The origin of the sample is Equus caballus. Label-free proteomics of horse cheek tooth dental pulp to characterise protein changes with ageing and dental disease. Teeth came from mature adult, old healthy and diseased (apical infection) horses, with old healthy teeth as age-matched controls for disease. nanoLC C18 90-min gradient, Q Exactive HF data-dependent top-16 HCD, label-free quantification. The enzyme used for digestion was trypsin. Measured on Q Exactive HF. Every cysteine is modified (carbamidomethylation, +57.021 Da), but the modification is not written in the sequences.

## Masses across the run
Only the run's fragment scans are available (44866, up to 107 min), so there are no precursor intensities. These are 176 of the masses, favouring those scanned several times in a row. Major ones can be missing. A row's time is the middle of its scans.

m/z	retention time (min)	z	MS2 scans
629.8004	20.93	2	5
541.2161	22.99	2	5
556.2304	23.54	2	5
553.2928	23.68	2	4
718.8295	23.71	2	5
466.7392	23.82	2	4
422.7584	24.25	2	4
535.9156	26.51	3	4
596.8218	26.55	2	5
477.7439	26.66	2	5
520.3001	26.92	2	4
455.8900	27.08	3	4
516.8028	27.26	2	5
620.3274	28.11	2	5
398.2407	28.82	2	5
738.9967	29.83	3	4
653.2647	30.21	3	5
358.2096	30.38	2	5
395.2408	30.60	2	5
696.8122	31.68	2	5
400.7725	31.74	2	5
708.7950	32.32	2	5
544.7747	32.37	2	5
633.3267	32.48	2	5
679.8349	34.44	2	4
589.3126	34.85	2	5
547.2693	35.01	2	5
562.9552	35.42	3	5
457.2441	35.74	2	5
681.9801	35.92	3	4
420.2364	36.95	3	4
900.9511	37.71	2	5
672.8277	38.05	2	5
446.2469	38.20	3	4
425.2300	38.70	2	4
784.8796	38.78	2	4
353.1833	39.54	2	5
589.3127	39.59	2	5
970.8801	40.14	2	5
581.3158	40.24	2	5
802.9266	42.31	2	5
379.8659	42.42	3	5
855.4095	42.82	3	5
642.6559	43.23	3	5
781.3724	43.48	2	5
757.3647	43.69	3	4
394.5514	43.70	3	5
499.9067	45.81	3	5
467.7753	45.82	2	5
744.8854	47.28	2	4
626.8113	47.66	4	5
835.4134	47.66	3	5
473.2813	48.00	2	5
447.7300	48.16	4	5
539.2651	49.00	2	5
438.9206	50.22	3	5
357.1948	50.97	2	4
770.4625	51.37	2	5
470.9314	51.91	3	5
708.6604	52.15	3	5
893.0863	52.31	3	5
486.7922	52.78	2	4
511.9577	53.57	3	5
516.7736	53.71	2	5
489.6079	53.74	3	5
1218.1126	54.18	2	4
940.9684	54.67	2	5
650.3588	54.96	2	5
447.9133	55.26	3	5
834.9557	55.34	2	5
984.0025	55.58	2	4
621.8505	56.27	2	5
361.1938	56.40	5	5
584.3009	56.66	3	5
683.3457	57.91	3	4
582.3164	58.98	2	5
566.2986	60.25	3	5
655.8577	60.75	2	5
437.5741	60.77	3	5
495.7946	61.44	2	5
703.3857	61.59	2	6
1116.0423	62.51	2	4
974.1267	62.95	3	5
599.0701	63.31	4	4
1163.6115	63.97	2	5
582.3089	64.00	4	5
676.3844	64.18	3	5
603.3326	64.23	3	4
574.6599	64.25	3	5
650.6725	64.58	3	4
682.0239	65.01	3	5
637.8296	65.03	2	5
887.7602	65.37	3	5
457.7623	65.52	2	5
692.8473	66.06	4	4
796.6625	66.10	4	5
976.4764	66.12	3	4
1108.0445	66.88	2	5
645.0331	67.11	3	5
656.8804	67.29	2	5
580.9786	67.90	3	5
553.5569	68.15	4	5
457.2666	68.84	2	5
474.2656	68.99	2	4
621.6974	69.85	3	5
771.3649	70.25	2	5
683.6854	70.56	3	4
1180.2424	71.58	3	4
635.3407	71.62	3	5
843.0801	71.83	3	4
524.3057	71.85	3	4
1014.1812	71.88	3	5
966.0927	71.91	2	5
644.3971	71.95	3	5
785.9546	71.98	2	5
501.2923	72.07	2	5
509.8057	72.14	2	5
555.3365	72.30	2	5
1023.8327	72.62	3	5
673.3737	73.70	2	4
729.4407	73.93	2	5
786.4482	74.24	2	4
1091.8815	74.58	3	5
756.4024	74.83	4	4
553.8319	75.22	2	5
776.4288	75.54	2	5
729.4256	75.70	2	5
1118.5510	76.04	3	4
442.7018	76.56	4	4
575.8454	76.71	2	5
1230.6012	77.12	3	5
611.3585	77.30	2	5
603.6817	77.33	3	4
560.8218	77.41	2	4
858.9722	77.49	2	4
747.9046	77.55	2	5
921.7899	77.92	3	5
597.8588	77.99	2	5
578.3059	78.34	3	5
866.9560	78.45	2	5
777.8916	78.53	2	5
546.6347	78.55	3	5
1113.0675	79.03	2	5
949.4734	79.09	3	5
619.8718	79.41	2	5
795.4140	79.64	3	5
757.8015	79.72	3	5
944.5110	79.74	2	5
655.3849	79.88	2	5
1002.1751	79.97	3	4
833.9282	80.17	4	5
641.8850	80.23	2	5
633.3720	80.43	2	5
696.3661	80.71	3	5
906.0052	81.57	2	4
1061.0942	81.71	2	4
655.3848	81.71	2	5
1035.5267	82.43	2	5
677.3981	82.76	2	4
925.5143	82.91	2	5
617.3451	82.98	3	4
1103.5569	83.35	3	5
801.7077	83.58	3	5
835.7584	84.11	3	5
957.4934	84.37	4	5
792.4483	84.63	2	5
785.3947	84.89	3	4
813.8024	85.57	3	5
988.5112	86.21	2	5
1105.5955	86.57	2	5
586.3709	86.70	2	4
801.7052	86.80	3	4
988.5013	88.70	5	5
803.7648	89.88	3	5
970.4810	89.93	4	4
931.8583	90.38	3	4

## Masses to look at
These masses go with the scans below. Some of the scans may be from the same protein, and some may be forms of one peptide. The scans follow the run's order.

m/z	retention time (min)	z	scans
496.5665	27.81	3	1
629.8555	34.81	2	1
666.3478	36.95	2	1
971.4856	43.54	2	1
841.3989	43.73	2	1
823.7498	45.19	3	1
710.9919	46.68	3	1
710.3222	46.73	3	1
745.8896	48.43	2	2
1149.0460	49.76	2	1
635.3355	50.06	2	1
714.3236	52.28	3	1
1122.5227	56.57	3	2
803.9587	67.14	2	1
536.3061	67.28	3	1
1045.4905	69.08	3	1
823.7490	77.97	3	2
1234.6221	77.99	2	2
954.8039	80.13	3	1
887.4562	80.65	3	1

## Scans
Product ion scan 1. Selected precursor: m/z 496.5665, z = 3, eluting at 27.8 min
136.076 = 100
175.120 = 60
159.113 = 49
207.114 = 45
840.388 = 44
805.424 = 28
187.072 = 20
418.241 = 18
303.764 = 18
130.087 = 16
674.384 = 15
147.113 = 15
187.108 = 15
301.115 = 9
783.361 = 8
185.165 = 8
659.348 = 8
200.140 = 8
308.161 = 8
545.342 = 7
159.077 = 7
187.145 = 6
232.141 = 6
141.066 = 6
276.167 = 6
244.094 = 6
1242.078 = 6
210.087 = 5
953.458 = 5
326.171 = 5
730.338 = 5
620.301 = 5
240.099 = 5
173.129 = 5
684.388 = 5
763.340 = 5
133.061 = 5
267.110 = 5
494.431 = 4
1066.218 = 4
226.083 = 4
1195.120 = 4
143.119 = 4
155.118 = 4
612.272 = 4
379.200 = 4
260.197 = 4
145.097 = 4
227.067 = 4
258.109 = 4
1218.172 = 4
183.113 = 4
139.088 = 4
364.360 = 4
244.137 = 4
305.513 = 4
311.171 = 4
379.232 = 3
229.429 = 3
Interpreted peaks: imm(Y) at 136.076, internal-GE-CO at 159.077, y1+ at 175.120, internal-GE at 187.072, a2+ at 207.114, internal-EN-H2O at 226.083, internal-EN at 244.094, internal-GEN at 301.115, y3+ at 418.241, y5+ at 620.301, y6+ at 783.361, y7+ at 840.388, y8+ at 953.458
Top candidate: AYGENIGYSDKDR
Certainty: 0.99
From: Sodium/potassium-transporting ATPase subunit beta (ATP1B1, F6PN44)

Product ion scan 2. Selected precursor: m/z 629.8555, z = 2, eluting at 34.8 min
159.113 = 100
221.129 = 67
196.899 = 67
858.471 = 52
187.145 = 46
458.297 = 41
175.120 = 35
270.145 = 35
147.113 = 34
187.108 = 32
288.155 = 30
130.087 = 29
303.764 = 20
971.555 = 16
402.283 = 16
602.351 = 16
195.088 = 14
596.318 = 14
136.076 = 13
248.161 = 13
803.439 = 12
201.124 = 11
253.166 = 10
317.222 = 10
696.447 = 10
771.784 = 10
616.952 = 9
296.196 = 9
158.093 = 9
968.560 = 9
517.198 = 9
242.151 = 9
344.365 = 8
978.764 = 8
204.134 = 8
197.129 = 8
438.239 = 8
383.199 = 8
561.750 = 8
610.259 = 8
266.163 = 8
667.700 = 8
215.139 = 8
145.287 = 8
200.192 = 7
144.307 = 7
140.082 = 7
Interpreted peaks: y1-NH3+ at 130.087, y1+ at 147.113, a2+ at 159.113, b2+ at 187.108, internal-TL-CO at 187.145, internal-TL-H2O at 197.129, internal-VT at 201.124, internal-TL at 215.139, internal-LGA at 242.151, y2+ at 248.161, b3-H2O+ at 270.145, b3+ at 288.155, y4+ at 458.297, y6+ at 602.351, y9+ at 858.471, y10+ at 971.555
Top candidate: SVTLGAQGSPITK
Certainty: 0.99
From: Rho guanine nucleotide exchange factor 17 (ARHGEF17, A0A9L0TFZ2)

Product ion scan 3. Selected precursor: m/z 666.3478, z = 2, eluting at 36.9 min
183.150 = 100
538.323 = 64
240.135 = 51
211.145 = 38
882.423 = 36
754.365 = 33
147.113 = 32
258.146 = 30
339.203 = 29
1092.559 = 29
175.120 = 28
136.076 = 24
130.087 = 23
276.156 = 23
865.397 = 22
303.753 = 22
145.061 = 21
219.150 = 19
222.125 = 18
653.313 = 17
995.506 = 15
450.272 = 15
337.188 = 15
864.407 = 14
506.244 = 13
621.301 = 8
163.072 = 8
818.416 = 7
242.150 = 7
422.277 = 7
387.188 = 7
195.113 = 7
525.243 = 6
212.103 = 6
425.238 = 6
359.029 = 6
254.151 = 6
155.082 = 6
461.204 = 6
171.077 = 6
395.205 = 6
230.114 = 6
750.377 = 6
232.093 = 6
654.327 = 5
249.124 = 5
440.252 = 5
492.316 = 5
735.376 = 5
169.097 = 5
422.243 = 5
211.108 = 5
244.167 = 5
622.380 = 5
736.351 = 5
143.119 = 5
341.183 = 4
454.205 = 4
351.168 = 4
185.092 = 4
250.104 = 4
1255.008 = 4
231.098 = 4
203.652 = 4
Interpreted peaks: y1-NH3+ at 130.087, y1+ at 147.113, internal-PI-CO at 183.150, internal-PI at 211.145, internal-QT-H2O at 212.103, b2-H2O+ at 222.125, internal-QT at 230.114, internal-TE at 231.098, b2+ at 240.135, internal-IQ at 242.150, internal-TF at 249.124, y2-H2O+ at 258.146, y2+ at 276.156, b3+ at 337.188, internal-PIQ at 339.203, y3-H2O+ at 387.188, a4+ at 422.277, internal-PIQT at 440.252, b4+ at 450.272, y4+ at 506.244, y5+ at 653.313, y6-H2O+ at 736.351, y6+ at 754.365, y7-H2O+ at 864.407, y7-NH3+ at 865.397, y7+ at 882.423, y8+ at 995.506, y9+ at 1092.559
Top candidate: (-17.03)-QKPIQTFTEEK
Certainty: 0.99
From: Tropomodulin 3 (TMOD3, F6PZY1)

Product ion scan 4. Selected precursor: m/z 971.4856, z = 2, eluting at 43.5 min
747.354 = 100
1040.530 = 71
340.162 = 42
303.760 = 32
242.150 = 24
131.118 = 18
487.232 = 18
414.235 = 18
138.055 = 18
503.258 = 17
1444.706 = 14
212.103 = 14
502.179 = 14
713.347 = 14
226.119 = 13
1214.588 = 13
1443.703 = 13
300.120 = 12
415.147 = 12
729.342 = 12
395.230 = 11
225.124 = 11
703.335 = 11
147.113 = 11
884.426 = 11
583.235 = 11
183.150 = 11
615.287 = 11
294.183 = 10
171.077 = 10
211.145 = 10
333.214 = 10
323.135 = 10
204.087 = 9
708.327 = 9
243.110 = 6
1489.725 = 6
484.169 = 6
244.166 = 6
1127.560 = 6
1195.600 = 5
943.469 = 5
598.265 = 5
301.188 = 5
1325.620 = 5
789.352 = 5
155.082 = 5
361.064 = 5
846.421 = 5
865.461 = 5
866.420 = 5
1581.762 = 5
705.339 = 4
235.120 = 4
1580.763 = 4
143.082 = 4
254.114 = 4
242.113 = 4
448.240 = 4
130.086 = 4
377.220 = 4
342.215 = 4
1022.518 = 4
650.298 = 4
Interpreted peaks: y1-NH3+ at 130.086, y1+ at 147.113, a2+ at 183.150, b2+ at 211.145, internal-PPV at 294.183, internal-PSD at 300.120, y3+ at 333.214, internal-PNQ at 340.162, internal-PSDD at 415.147, y4+ at 448.240, internal-PNQF at 487.232, internal-PSDDS at 502.179, internal-PNQFQ at 615.287, y6+ at 650.298, y7-H2O+ at 729.342, y7+ at 747.354, y8+ at 846.421, y16++ at 866.420, b8-H2O+ at 884.426, y9+ at 943.469, y10-H2O+ at 1022.518, y10+ at 1040.530, y11+ at 1127.560, b11+ at 1195.600, y12+ at 1214.588, y13-NH3+ at 1325.620, y14+ at 1489.725
Top candidate: IPNQFQSSPPVPSDDSVK
Certainty: 0.99
From: Heme-binding protein 1 (HEBP1, A0A9L0RVR8)

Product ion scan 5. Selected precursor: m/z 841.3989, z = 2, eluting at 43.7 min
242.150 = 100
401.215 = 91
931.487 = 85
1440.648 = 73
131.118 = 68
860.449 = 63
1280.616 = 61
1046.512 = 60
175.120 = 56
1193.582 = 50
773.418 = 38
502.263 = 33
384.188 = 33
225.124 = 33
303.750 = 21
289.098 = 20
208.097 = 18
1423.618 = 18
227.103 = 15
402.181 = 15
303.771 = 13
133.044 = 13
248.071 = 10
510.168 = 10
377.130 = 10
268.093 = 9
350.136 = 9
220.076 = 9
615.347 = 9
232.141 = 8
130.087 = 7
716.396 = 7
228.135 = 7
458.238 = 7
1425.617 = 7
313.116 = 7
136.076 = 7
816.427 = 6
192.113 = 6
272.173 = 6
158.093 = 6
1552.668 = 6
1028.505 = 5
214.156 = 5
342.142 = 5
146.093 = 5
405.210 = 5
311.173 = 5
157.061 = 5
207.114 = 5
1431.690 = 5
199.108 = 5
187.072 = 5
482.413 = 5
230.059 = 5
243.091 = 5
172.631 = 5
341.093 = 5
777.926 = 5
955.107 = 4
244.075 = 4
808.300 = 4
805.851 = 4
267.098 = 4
Interpreted peaks: imm(C(cam)) at 133.044, y1-NH3+ at 158.093, y1+ at 175.120, internal-DA at 187.072, internal-TP at 199.108, a2+ at 214.156, internal-CS-CO at 220.076, b2-NH3+ at 225.124, internal-PE at 227.103, internal-CS-H2O at 230.059, b2+ at 242.150, internal-CS at 248.071, internal-QC at 289.098, internal-SFD at 350.136, y3-NH3+ at 384.188, y3+ at 401.215, b3+ at 402.181, y4+ at 502.263, internal-CSFD at 510.168, y5+ at 615.347, y6+ at 716.396, y7+ at 773.418, y8+ at 860.449, y9+ at 931.487, y10-H2O+ at 1028.505, y10+ at 1046.512, y11+ at 1193.582, y12+ at 1280.616, y13-NH3+ at 1423.618, y13+ at 1440.648
Top candidate: IQCSFDASGTLTPER
Certainty: 0.99
From: Olfactomedin like 3 (OLFML3, A0A5F5PWX1)

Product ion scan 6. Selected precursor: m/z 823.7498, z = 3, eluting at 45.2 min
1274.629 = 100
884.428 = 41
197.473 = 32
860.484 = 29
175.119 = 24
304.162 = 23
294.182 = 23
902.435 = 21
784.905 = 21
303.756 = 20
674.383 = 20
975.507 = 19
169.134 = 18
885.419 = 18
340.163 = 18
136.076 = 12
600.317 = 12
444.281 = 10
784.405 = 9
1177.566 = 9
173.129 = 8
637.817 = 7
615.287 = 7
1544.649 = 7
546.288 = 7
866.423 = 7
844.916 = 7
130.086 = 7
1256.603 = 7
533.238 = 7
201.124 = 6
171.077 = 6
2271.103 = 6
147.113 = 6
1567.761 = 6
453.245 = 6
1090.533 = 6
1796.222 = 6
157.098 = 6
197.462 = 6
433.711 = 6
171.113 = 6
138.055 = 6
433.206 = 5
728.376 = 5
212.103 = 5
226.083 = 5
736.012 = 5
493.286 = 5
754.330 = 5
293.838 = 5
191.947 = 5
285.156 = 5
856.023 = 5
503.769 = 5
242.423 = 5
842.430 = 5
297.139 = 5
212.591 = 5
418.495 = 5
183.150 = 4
Compared with scan 4, this peptide measures about 527.27 Da heavier. Moved by the same mass: scan 4's y1+ to 674.383 (y5+ here), y3+ to 860.484 (y7+ here), y4+ to 975.507 (y8+ here), y6+ to 1177.566 (y10+ here), y7+ to 1274.629 (y11+ here).
Interpreted peaks: y1+ at 175.119, a2+ at 183.150, internal-PN at 212.103, internal-PPV at 294.182, y2+ at 304.162, internal-PNQ at 340.163, y3+ at 433.206, b4+ at 453.245, y4+ at 546.288, b5+ at 600.317, internal-PNQFQ at 615.287, y11++ at 637.817, y5+ at 674.383, b6+ at 728.376, y14++ at 784.405, y7+ at 860.484, b8-H2O+ at 884.428, b8-NH3+ at 885.419, b8+ at 902.435, y8+ at 975.507, y9+ at 1090.533, y10+ at 1177.566, y11-H2O+ at 1256.603, y11+ at 1274.629
Top candidate: IPNQFQSSPPVPSDDSVKIEER
Certainty: 0.99
From: Heme-binding protein 1 (HEBP1, A0A9L0RVR8)

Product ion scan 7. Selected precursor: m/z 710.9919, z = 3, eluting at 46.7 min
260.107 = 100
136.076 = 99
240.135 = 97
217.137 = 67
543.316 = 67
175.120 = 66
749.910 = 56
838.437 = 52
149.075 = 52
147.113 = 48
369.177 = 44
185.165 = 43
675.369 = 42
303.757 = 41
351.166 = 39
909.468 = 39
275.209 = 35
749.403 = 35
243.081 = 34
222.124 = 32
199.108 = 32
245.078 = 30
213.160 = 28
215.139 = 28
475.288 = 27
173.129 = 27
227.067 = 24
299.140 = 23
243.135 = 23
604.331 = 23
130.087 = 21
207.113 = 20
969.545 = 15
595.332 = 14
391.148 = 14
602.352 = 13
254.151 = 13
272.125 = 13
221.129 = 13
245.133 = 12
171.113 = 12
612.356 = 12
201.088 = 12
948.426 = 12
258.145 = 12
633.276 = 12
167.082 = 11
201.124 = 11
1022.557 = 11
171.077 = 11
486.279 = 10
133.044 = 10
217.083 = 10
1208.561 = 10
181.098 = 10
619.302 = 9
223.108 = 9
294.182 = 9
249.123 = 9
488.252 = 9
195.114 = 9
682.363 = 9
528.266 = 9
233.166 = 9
Interpreted peaks: y1-NH3+ at 130.087, imm(Y) at 136.076, y1+ at 147.113, b2-NH3+ at 243.081, b2+ at 260.107, internal-AEA at 272.125, y2+ at 275.209, b3+ at 391.148, y4+ at 475.288, y5+ at 604.331, b5+ at 633.276, y6+ at 675.369, y7+ at 838.437, y8+ at 909.468, y9+ at 1022.557
Top candidate: MQMLEDEDDLAYAEAEKK at M+2
Certainty: 0.99
From: Cytoplasmic dynein 1 heavy chain 1 (DYNC1H1, A0A9L0TRH1)

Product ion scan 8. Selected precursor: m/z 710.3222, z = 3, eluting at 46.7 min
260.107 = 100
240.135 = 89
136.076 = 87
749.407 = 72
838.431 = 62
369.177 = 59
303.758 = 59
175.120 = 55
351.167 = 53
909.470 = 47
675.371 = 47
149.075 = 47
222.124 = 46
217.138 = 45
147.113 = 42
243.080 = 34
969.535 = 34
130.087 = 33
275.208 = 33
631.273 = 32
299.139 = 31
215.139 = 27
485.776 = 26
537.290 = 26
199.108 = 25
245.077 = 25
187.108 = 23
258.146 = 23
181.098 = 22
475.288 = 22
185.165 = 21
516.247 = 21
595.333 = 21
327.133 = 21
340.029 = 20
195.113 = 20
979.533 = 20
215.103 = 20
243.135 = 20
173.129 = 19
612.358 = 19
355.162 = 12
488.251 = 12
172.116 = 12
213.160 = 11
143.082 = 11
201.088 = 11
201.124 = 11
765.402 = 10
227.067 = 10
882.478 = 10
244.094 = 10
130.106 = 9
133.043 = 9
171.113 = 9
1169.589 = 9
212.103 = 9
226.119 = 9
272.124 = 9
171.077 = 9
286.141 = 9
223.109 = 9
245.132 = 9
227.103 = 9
Interpreted peaks: y1-NH3+ at 130.087, imm(Y) at 136.076, y1+ at 147.113, b2-NH3+ at 243.080, b2+ at 260.107, internal-AEA at 272.124, y2+ at 275.208, y4+ at 475.288, y6+ at 675.371, y7+ at 838.431, y8+ at 909.470
Top candidate: MQMLEDEDDLAYAEAEKK
Certainty: 0.90
From: Cytoplasmic dynein 1 heavy chain 1 (DYNC1H1, A0A9L0TRH1)

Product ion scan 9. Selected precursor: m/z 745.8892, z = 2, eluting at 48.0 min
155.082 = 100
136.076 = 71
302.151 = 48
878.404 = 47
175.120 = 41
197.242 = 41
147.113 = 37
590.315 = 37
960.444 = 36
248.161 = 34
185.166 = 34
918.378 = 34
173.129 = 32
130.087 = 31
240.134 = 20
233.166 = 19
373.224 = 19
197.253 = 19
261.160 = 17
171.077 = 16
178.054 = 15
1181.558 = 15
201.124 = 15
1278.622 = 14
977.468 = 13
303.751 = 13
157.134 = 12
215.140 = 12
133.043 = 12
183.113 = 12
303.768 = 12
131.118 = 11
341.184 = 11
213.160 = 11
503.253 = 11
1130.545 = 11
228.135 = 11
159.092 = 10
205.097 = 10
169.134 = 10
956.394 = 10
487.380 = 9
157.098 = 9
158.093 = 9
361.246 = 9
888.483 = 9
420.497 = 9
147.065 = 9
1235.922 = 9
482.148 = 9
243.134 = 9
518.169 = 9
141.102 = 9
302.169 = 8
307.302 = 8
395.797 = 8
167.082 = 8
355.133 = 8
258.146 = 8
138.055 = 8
Interpreted peaks: y1-NH3+ at 130.087, imm(C(cam)) at 133.043, y1+ at 147.113, a2+ at 185.166, b2+ at 213.160, y2+ at 248.161, internal-PGF at 302.151, y3+ at 361.246, y6+ at 590.315, y8+ at 878.404, y9-NH3+ at 960.444, y9+ at 977.468, b11+ at 1130.545, y11+ at 1181.558, y12+ at 1278.622
Top candidate: VIPGFVCQGGDITK
Certainty: 0.99
From: E3 SUMO-protein ligase RanBP2 (RANBP2, F6RGL2)

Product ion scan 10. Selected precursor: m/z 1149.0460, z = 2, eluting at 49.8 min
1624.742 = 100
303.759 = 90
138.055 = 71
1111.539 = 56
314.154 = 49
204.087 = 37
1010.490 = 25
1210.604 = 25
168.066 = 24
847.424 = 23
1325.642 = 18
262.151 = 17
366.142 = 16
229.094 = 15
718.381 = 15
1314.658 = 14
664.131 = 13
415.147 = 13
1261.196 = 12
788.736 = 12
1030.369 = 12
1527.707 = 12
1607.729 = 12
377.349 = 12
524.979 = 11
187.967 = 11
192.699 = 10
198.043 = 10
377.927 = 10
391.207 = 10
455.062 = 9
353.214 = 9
Interpreted peaks: internal-NN at 229.094, y2+ at 262.151, b3-H2O+ at 314.154, internal-PSDD at 415.147, y6+ at 718.381, y7+ at 847.424, y8+ at 1010.490, y9+ at 1111.539, y10+ at 1210.604, y11+ at 1325.642, y13+ at 1527.707, y14-NH3+ at 1607.729, y14+ at 1624.742
Top candidate: ISMINNPSDDVTYENTQISR
Certainty: 0.90
From: UDP-glucose ceramide glucosyltransferase-like 1 (UGGT1, A0A3Q2GVI2)

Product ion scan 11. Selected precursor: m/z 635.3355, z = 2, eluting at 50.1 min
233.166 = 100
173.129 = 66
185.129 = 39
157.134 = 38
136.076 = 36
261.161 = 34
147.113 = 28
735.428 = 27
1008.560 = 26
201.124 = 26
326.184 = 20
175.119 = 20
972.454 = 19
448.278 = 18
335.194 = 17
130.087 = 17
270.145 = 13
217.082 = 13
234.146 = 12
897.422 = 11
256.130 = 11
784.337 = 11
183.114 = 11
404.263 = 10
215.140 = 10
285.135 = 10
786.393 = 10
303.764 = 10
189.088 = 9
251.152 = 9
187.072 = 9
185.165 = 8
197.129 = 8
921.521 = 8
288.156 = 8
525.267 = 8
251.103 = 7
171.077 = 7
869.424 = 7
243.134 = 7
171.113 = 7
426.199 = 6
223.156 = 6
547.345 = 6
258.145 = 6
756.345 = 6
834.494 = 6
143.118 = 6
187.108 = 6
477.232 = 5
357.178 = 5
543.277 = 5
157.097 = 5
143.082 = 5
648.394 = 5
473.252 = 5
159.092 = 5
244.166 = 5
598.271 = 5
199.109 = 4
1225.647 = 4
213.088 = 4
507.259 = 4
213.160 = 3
Interpreted peaks: a2+ at 157.134, y2-H2O+ at 171.113, b2+ at 185.129, y3+ at 326.184, y4+ at 473.252, y10++ at 543.277, y7+ at 786.393, y8-H2O+ at 897.422, y9+ at 972.454
Top candidate: IAIGEGQQFHLG
Certainty: 0.85
Lower-ranked matches: other (confidence 0.15)
From: Fibrinogen gamma chain (FGG, F6W2Y1)

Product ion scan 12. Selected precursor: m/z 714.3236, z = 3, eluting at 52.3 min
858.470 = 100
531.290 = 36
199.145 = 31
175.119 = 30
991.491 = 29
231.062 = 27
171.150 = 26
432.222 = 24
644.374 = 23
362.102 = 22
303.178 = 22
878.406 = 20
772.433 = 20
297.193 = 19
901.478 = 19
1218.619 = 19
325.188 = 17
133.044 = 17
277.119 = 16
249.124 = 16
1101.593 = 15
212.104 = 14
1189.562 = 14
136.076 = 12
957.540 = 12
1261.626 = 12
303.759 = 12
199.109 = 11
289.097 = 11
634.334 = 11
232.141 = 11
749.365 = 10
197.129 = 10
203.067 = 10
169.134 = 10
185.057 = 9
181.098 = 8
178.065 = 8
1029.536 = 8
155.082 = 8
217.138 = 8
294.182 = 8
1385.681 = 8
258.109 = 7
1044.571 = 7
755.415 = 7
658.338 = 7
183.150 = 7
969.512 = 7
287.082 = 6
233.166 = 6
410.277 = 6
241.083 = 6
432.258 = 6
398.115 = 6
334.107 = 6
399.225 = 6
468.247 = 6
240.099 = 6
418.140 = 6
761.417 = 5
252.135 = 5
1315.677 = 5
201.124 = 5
Interpreted peaks: imm(C(cam)) at 133.044, y1+ at 175.119, a2+ at 203.067, b2+ at 231.062, a3+ at 334.107, b3+ at 362.102, y3+ at 432.258, y6+ at 761.417, y7+ at 858.470, y8+ at 957.540, y9+ at 1044.571, y10+ at 1101.593, y11+ at 1261.626
Top candidate: DDMIFEECGSVPSELKER
Certainty: 0.99
From: Sodium/potassium-transporting ATPase subunit beta (ATP1B1, F6PN44)
Further peaks fit a co-eluting peptide: IPGGIIEDSCVLR/2 at m/z 714.88, with b4+ at 325.188, y5+ at 634.334, y6+ at 749.365, y7+ at 878.406, y8+ at 991.491, y11+ at 1218.619, y12+ at 1315.677

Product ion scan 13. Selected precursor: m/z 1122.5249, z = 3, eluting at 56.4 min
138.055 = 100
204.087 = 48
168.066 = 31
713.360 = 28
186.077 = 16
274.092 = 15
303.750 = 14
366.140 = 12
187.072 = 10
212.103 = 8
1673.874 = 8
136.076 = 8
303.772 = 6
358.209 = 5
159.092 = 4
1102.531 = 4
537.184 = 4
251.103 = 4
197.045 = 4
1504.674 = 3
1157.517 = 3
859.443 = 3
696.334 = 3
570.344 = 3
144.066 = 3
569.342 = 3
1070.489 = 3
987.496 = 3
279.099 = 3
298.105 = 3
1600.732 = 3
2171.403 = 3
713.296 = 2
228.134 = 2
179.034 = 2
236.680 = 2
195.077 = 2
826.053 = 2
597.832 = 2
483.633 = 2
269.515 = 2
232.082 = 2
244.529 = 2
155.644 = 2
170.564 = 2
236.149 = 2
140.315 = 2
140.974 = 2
Interpreted peaks: imm(Y) at 136.076, imm(W) at 159.092, b2+ at 228.134, y3+ at 358.209, y7-NH3+ at 696.334, y7+ at 713.360, b7+ at 859.443, b8+ at 987.496, y11+ at 1070.489, b9+ at 1102.531, y12+ at 1157.517, b12+ at 1504.674
Top candidate: LNVFRNDQDTWDYTNPNLSGQGDPGSNPNK at M+2
Certainty: 0.85
Lower-ranked matches: other (confidence 0.15)
From: Heterogeneous nuclear ribonucleoprotein L (HNRNPL, F6RTD6)

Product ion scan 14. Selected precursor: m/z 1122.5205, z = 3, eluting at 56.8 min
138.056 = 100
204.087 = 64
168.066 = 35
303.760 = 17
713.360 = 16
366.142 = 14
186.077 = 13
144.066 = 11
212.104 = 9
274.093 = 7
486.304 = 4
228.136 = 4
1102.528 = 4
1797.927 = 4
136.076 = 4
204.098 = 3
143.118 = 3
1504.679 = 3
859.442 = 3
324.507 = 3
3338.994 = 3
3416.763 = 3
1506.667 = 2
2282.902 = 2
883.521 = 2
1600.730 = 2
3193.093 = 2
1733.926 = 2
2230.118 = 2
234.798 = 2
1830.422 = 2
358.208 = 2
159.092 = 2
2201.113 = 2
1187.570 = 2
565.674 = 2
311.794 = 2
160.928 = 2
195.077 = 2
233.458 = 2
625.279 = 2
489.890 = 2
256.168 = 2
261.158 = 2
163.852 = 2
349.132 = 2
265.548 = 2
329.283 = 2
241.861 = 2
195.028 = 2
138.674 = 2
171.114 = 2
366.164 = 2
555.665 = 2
Interpreted peaks: imm(Y) at 136.076, imm(W) at 159.092, b2+ at 228.136, y2+ at 261.158, y3+ at 358.208, y7+ at 713.360, b7+ at 859.442, b9+ at 1102.528, b12+ at 1504.679
Top candidate: LNVFRNDQDTWDYTNPNLSGQGDPGSNPNK at M+2
Certainty: 0.55
Lower-ranked matches: other (confidence 0.45)
From: Heterogeneous nuclear ribonucleoprotein L (HNRNPL, F6RTD6), if the peptide is right

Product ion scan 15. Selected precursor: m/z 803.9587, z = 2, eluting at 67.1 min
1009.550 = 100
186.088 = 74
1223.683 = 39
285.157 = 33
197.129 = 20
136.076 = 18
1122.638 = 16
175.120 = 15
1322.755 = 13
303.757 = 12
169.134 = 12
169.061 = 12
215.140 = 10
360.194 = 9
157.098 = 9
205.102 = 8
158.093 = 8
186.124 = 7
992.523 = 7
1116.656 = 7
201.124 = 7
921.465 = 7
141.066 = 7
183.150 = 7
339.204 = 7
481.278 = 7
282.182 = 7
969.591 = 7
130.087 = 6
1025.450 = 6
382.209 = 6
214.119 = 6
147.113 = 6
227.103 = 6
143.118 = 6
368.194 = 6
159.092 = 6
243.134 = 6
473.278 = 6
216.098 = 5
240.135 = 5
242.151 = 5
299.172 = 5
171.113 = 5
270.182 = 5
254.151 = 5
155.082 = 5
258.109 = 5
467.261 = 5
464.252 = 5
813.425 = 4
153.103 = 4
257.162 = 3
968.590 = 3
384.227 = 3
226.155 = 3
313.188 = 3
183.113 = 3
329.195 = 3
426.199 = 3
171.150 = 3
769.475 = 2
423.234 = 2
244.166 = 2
Interpreted peaks: imm(Y) at 136.076, a2+ at 158.093, b2-NH3+ at 169.061, internal-PV-CO at 169.134, y1+ at 175.120, internal-VT-H2O at 183.113, b2+ at 186.088, internal-NV-CO at 186.124, internal-PV at 197.129, internal-VT at 201.124, internal-NV at 214.119, internal-TL at 215.140, a3+ at 257.162, b3+ at 285.157, internal-NVV at 313.188, internal-PVY at 360.194, b4+ at 384.227, y3+ at 423.234, b5-H2O+ at 467.261, internal-LPVY at 473.278, y6+ at 813.425, y8-NH3+ at 992.523, y8+ at 1009.550, y9+ at 1122.638, y10+ at 1223.683, y11+ at 1322.755
Top candidate: ANVVTLPVYLNFTR
Certainty: 0.90
From: Cytoplasmic dynein 1 heavy chain 1 (DYNC1H1, A0A9L0TRH1)

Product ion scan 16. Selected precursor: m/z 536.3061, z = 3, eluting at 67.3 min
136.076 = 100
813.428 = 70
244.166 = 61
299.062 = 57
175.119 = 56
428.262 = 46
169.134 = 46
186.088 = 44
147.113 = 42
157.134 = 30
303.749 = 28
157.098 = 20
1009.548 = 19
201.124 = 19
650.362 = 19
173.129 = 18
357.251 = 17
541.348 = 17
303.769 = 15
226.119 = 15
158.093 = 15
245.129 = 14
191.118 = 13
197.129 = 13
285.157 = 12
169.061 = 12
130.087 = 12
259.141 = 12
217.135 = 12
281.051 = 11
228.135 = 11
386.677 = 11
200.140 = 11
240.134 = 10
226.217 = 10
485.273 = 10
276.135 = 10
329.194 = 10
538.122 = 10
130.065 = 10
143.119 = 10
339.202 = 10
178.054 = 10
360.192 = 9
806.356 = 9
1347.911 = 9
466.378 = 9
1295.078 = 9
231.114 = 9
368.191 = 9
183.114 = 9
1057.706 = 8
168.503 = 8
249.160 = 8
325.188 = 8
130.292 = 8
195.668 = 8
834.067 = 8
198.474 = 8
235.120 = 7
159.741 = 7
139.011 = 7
Same neutral mass as scan 15, at another charge and at about the same time. The peaks in common include scan 15's b2+, b3+, y1+, y6+ and y8+.
Interpreted peaks: imm(Y) at 136.076, a2+ at 158.093, b2-NH3+ at 169.061, y1+ at 175.119, b2+ at 186.088, y2-NH3+ at 259.141, b3+ at 285.157, internal-PVY at 360.192, b5+ at 485.273, y5+ at 650.362, y6+ at 813.428, y8+ at 1009.548
Top candidate: ANVVTLPVYLNFTR
Certainty: 0.99
From: Cytoplasmic dynein 1 heavy chain 1 (DYNC1H1, A0A9L0TRH1)

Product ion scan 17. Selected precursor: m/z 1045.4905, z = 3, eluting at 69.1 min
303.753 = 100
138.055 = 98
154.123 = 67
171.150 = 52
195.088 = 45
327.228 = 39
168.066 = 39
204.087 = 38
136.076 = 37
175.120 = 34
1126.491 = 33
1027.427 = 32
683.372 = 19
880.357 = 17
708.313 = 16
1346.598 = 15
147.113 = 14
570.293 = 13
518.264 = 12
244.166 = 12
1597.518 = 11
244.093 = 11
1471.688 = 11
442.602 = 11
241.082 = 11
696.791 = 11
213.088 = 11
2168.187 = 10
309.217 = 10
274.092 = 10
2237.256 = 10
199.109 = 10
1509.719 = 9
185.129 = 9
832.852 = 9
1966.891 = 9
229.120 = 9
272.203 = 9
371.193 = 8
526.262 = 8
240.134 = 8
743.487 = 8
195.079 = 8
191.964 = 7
Interpreted peaks: imm(Y) at 136.076, y1+ at 175.120, b2+ at 185.129, b4+ at 371.193, internal-PYSAV at 518.264, b6+ at 570.293, b7+ at 683.372, y6+ at 708.313, y8+ at 880.357, y9+ at 1027.427, y10+ at 1126.491, y12+ at 1346.598
Top candidate: ALADAQIPYSAVEQACVGYVFGDSTCGQR at M+1
Certainty: 0.90
From: Sterol carrier protein 2 (SCP2, A0A9L0RZ58)

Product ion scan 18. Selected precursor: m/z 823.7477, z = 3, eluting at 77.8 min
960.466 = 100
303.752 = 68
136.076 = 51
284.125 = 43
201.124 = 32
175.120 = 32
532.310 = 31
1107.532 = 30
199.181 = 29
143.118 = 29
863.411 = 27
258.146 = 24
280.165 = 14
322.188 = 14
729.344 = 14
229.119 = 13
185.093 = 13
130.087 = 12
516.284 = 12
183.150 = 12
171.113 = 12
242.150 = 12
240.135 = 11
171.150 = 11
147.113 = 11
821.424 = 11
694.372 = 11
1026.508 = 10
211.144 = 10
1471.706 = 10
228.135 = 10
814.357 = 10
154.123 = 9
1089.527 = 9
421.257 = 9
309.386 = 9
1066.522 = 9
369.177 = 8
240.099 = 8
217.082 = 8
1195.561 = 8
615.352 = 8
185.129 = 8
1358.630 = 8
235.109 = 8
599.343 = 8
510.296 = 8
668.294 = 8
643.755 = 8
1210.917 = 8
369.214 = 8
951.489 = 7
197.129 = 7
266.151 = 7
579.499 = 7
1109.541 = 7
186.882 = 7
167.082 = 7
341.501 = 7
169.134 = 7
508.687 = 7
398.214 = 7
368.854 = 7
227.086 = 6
Interpreted peaks: y1-NH3+ at 130.087, a2+ at 143.118, y1+ at 147.113, b2+ at 171.113, b3+ at 228.135, y2-NH3+ at 258.146, internal-PISFA at 516.284, y5+ at 532.310, internal-PISFAV at 615.352, b8-H2O+ at 729.344, y8+ at 863.411, y9+ at 960.466, b11-H2O+ at 1026.508, y10-H2O+ at 1089.527, y10+ at 1107.532
Top candidate: GIGMGMTVPISFAVFPSEDGSLQK at M+1
Certainty: 0.90
From: Heme-binding protein 1 (HEBP1, A0A9L0RVR8)

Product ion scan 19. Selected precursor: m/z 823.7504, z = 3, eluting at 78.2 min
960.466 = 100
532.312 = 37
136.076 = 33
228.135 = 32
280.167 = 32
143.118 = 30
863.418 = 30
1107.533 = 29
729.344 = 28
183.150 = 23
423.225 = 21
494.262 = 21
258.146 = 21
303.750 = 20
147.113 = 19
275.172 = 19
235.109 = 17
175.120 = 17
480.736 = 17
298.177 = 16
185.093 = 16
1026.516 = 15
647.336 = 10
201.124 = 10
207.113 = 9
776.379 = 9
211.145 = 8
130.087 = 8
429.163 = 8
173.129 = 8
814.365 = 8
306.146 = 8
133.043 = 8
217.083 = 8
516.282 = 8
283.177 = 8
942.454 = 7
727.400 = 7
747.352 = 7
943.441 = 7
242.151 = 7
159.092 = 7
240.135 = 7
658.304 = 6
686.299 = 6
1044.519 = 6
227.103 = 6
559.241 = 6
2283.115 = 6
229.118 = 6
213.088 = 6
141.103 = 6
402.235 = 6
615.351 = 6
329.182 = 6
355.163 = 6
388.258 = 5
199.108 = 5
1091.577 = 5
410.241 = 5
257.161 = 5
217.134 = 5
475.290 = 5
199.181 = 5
Interpreted peaks: y1-NH3+ at 130.087, a2+ at 143.118, y1+ at 147.113, internal-TV-CO at 173.129, internal-PI-CO at 183.150, internal-PS at 185.093, internal-TV at 201.124, internal-SF-CO at 207.113, internal-PI at 211.145, internal-SE at 217.083, b3+ at 228.135, internal-SF at 235.109, internal-LQ at 242.151, y2-H2O+ at 257.161, y2-NH3+ at 258.146, y2+ at 275.172, internal-TVP-H2O at 280.167, internal-TVP at 298.177, internal-SFA at 306.146, internal-SLQ at 329.182, y3+ at 388.258, internal-PSED at 429.163, y4+ at 475.290, y9++ at 480.736, internal-PISFA at 516.282, y5+ at 532.312, internal-PISFAV at 615.351, y6+ at 647.336, b8-H2O+ at 729.344, b8+ at 747.352, y7+ at 776.379, y8+ at 863.418, y9-H2O+ at 942.454, y9-NH3+ at 943.441, y9+ at 960.466, b11-H2O+ at 1026.516, b11+ at 1044.519, y10+ at 1107.533
Top candidate: GIGMGMTVPISFAVFPSEDGSLQK at M+1
Certainty: 0.99
From: Heme-binding protein 1 (HEBP1, A0A9L0RVR8)

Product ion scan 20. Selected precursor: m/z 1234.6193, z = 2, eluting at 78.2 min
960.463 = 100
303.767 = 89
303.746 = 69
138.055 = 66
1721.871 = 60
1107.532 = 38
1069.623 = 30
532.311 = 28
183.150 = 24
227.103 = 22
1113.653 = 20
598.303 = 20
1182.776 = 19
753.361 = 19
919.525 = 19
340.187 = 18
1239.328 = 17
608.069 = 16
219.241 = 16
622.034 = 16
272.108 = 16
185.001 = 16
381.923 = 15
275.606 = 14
Interpreted peaks: y5+ at 532.311, y9+ at 960.463, y10+ at 1107.532, y16+ at 1721.871
Top candidate: GIGMGMTVPISFAVFPSEDGSLQK
Certainty: 0.60
Lower-ranked matches: other (confidence 0.40)
From: Heme-binding protein 1 (HEBP1, A0A9L0RVR8), if the peptide is right

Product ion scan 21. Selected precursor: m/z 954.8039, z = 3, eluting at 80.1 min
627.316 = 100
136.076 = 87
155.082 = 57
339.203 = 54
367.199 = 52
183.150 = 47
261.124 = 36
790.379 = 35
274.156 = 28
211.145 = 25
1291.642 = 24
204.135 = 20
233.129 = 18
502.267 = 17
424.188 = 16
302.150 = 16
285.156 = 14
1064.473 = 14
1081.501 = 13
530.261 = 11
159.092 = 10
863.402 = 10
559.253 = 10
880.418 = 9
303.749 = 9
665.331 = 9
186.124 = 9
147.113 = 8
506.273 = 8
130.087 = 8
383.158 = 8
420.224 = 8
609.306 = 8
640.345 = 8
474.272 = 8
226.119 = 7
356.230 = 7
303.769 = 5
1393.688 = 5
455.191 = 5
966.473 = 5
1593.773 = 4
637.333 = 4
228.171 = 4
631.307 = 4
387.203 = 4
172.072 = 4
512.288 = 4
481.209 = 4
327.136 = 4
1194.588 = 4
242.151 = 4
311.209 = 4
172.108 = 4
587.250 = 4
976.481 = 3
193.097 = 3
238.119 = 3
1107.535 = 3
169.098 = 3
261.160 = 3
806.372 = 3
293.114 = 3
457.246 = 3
Interpreted peaks: y1-NH3+ at 130.087, imm(Y) at 136.076, y1+ at 147.113, internal-PG at 155.082, internal-GN at 172.072, internal-PL-CO at 183.150, y2-H2O+ at 186.124, y2+ at 204.135, internal-PL at 211.145, internal-YP-CO at 233.129, internal-LQ at 242.151, internal-YP at 261.124, b3+ at 285.156, internal-EY at 293.114, internal-PGF at 302.150, internal-YY at 327.136, internal-PLQ at 339.203, y3+ at 367.199, internal-YYP at 424.188, internal-QYY at 455.191, internal-PYYG at 481.209, internal-PLQY at 502.267, internal-PGFPL at 512.288, y4+ at 530.261, internal-YYPY at 587.250, y5+ at 627.316, internal-PGFPLQ at 640.345, internal-PLQYY at 665.331, y6+ at 790.379, b7-NH3+ at 806.372, b8-NH3+ at 863.402, b8+ at 880.418, b9-NH3+ at 976.481, y8-NH3+ at 1064.473, y8+ at 1081.501, y9+ at 1194.588, y10+ at 1291.642
Top candidate: IGNVEYFGLGGYPGFPLQYYPYYGK
Certainty: 0.99
From: Sodium/potassium-transporting ATPase subunit beta (ATP1B1, F6PN44)

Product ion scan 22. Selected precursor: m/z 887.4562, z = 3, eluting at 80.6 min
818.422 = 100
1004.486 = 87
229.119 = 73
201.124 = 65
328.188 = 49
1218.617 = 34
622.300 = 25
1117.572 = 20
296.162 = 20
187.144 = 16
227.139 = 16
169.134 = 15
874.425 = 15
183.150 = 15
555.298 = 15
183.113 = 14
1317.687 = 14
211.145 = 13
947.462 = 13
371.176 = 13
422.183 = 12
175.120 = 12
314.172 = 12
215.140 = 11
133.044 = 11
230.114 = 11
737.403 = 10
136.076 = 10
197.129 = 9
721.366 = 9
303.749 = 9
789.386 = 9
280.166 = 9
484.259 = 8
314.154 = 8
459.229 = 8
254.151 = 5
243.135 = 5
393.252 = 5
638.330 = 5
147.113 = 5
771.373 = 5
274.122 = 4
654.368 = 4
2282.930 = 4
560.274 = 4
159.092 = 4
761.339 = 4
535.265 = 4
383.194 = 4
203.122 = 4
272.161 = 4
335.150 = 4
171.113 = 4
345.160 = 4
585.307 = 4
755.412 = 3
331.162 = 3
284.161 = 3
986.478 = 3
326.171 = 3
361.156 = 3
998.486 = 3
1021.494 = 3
Interpreted peaks: imm(C(cam)) at 133.044, internal-PV-CO at 169.134, internal-AV at 171.113, y1+ at 175.120, internal-PL-CO at 183.150, internal-TL-CO at 187.144, internal-PV at 197.129, a2+ at 201.124, internal-PL at 211.145, internal-TL at 215.140, b2+ at 229.119, internal-TQ at 230.114, internal-AVT-H2O at 254.151, internal-AVT at 272.161, internal-LC at 274.122, internal-PVS at 284.161, internal-EPV at 326.171, b3+ at 328.188, internal-TQT at 331.162, y2+ at 335.150, internal-CLA at 345.160, internal-MTQ at 361.156, internal-PLC at 371.176, internal-GEPV at 383.194, y3+ at 422.183, b4+ at 459.229, internal-PLCL at 484.259, y4+ at 535.265, internal-PLCLA at 555.298, b5+ at 560.274, y5+ at 622.300, internal-PLCLAV at 654.368, y6+ at 721.366, b7-H2O+ at 771.373, b7+ at 789.386, y7+ at 818.422, y8+ at 947.462, y9-H2O+ at 986.478, y9+ at 1004.486, y10+ at 1117.572, y11+ at 1218.617, y12+ at 1317.687
Top candidate: DIVMTQTPLCLAVTLGEPVSISCR
Certainty: 0.99
From: Ig-like domain-containing protein (A0A3Q2GTT0)

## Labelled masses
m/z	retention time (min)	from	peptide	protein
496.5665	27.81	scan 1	AYGENIGYSDKDR	ATP1B1
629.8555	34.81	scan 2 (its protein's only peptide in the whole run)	SVTLGAQGSPITK	ARHGEF17 (rests on one peptide)
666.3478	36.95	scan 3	(-17.03)-QKPIQTFTEEK	TMOD3
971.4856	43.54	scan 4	IPNQFQSSPPVPSDDSVK	HEBP1
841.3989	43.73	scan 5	IQCSFDASGTLTPER	OLFML3
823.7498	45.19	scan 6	IPNQFQSSPPVPSDDSVKIEER	HEBP1
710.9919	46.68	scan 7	MQMLEDEDDLAYAEAEKK at M+2	DYNC1H1
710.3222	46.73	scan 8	MQMLEDEDDLAYAEAEKK	DYNC1H1
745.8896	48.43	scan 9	VIPGFVCQGGDITK	RANBP2
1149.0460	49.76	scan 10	ISMINNPSDDVTYENTQISR	UGGT1
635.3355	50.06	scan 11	IAIGEGQQFHLG	FGG
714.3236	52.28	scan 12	DDMIFEECGSVPSELKER	ATP1B1
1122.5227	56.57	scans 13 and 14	LNVFRNDQDTWDYTNPNLSGQGDPGSNPNK at M+2	HNRNPL
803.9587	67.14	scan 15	ANVVTLPVYLNFTR	DYNC1H1
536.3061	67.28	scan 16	ANVVTLPVYLNFTR	DYNC1H1
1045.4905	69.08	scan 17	ALADAQIPYSAVEQACVGYVFGDSTCGQR at M+1	SCP2
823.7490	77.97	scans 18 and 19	GIGMGMTVPISFAVFPSEDGSLQK at M+1	HEBP1
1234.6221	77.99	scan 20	GIGMGMTVPISFAVFPSEDGSLQK (uncertain)	HEBP1, if the peptide is right
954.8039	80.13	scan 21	IGNVEYFGLGGYPGFPLQYYPYYGK	ATP1B1
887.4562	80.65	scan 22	DIVMTQTPLCLAVTLGEPVSISCR	Ig-like domain-containing protein (A0A3Q2GTT0)

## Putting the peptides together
- Scans 1, 12 and 21: 3 peptides of Sodium/potassium-transporting ATPase subunit beta (ATP1B1, F6PN44). These scans cover residues 119-136, 224-248 and 278-290 of its 303 residues.
- Scans 4, 6, 18 and 19: 3 peptides of Heme-binding protein 1 (HEBP1, A0A9L0RVR8). These scans cover residues 121-144 and 152-173 of its 237 residues. Scan 20 may belong here too.
- Scans 7, 8, 15 and 16: 2 peptides of Cytoplasmic dynein 1 heavy chain 1 (DYNC1H1, A0A9L0TRH1). These scans cover residues 4319-4336 and 4575-4588 of its 4619 residues.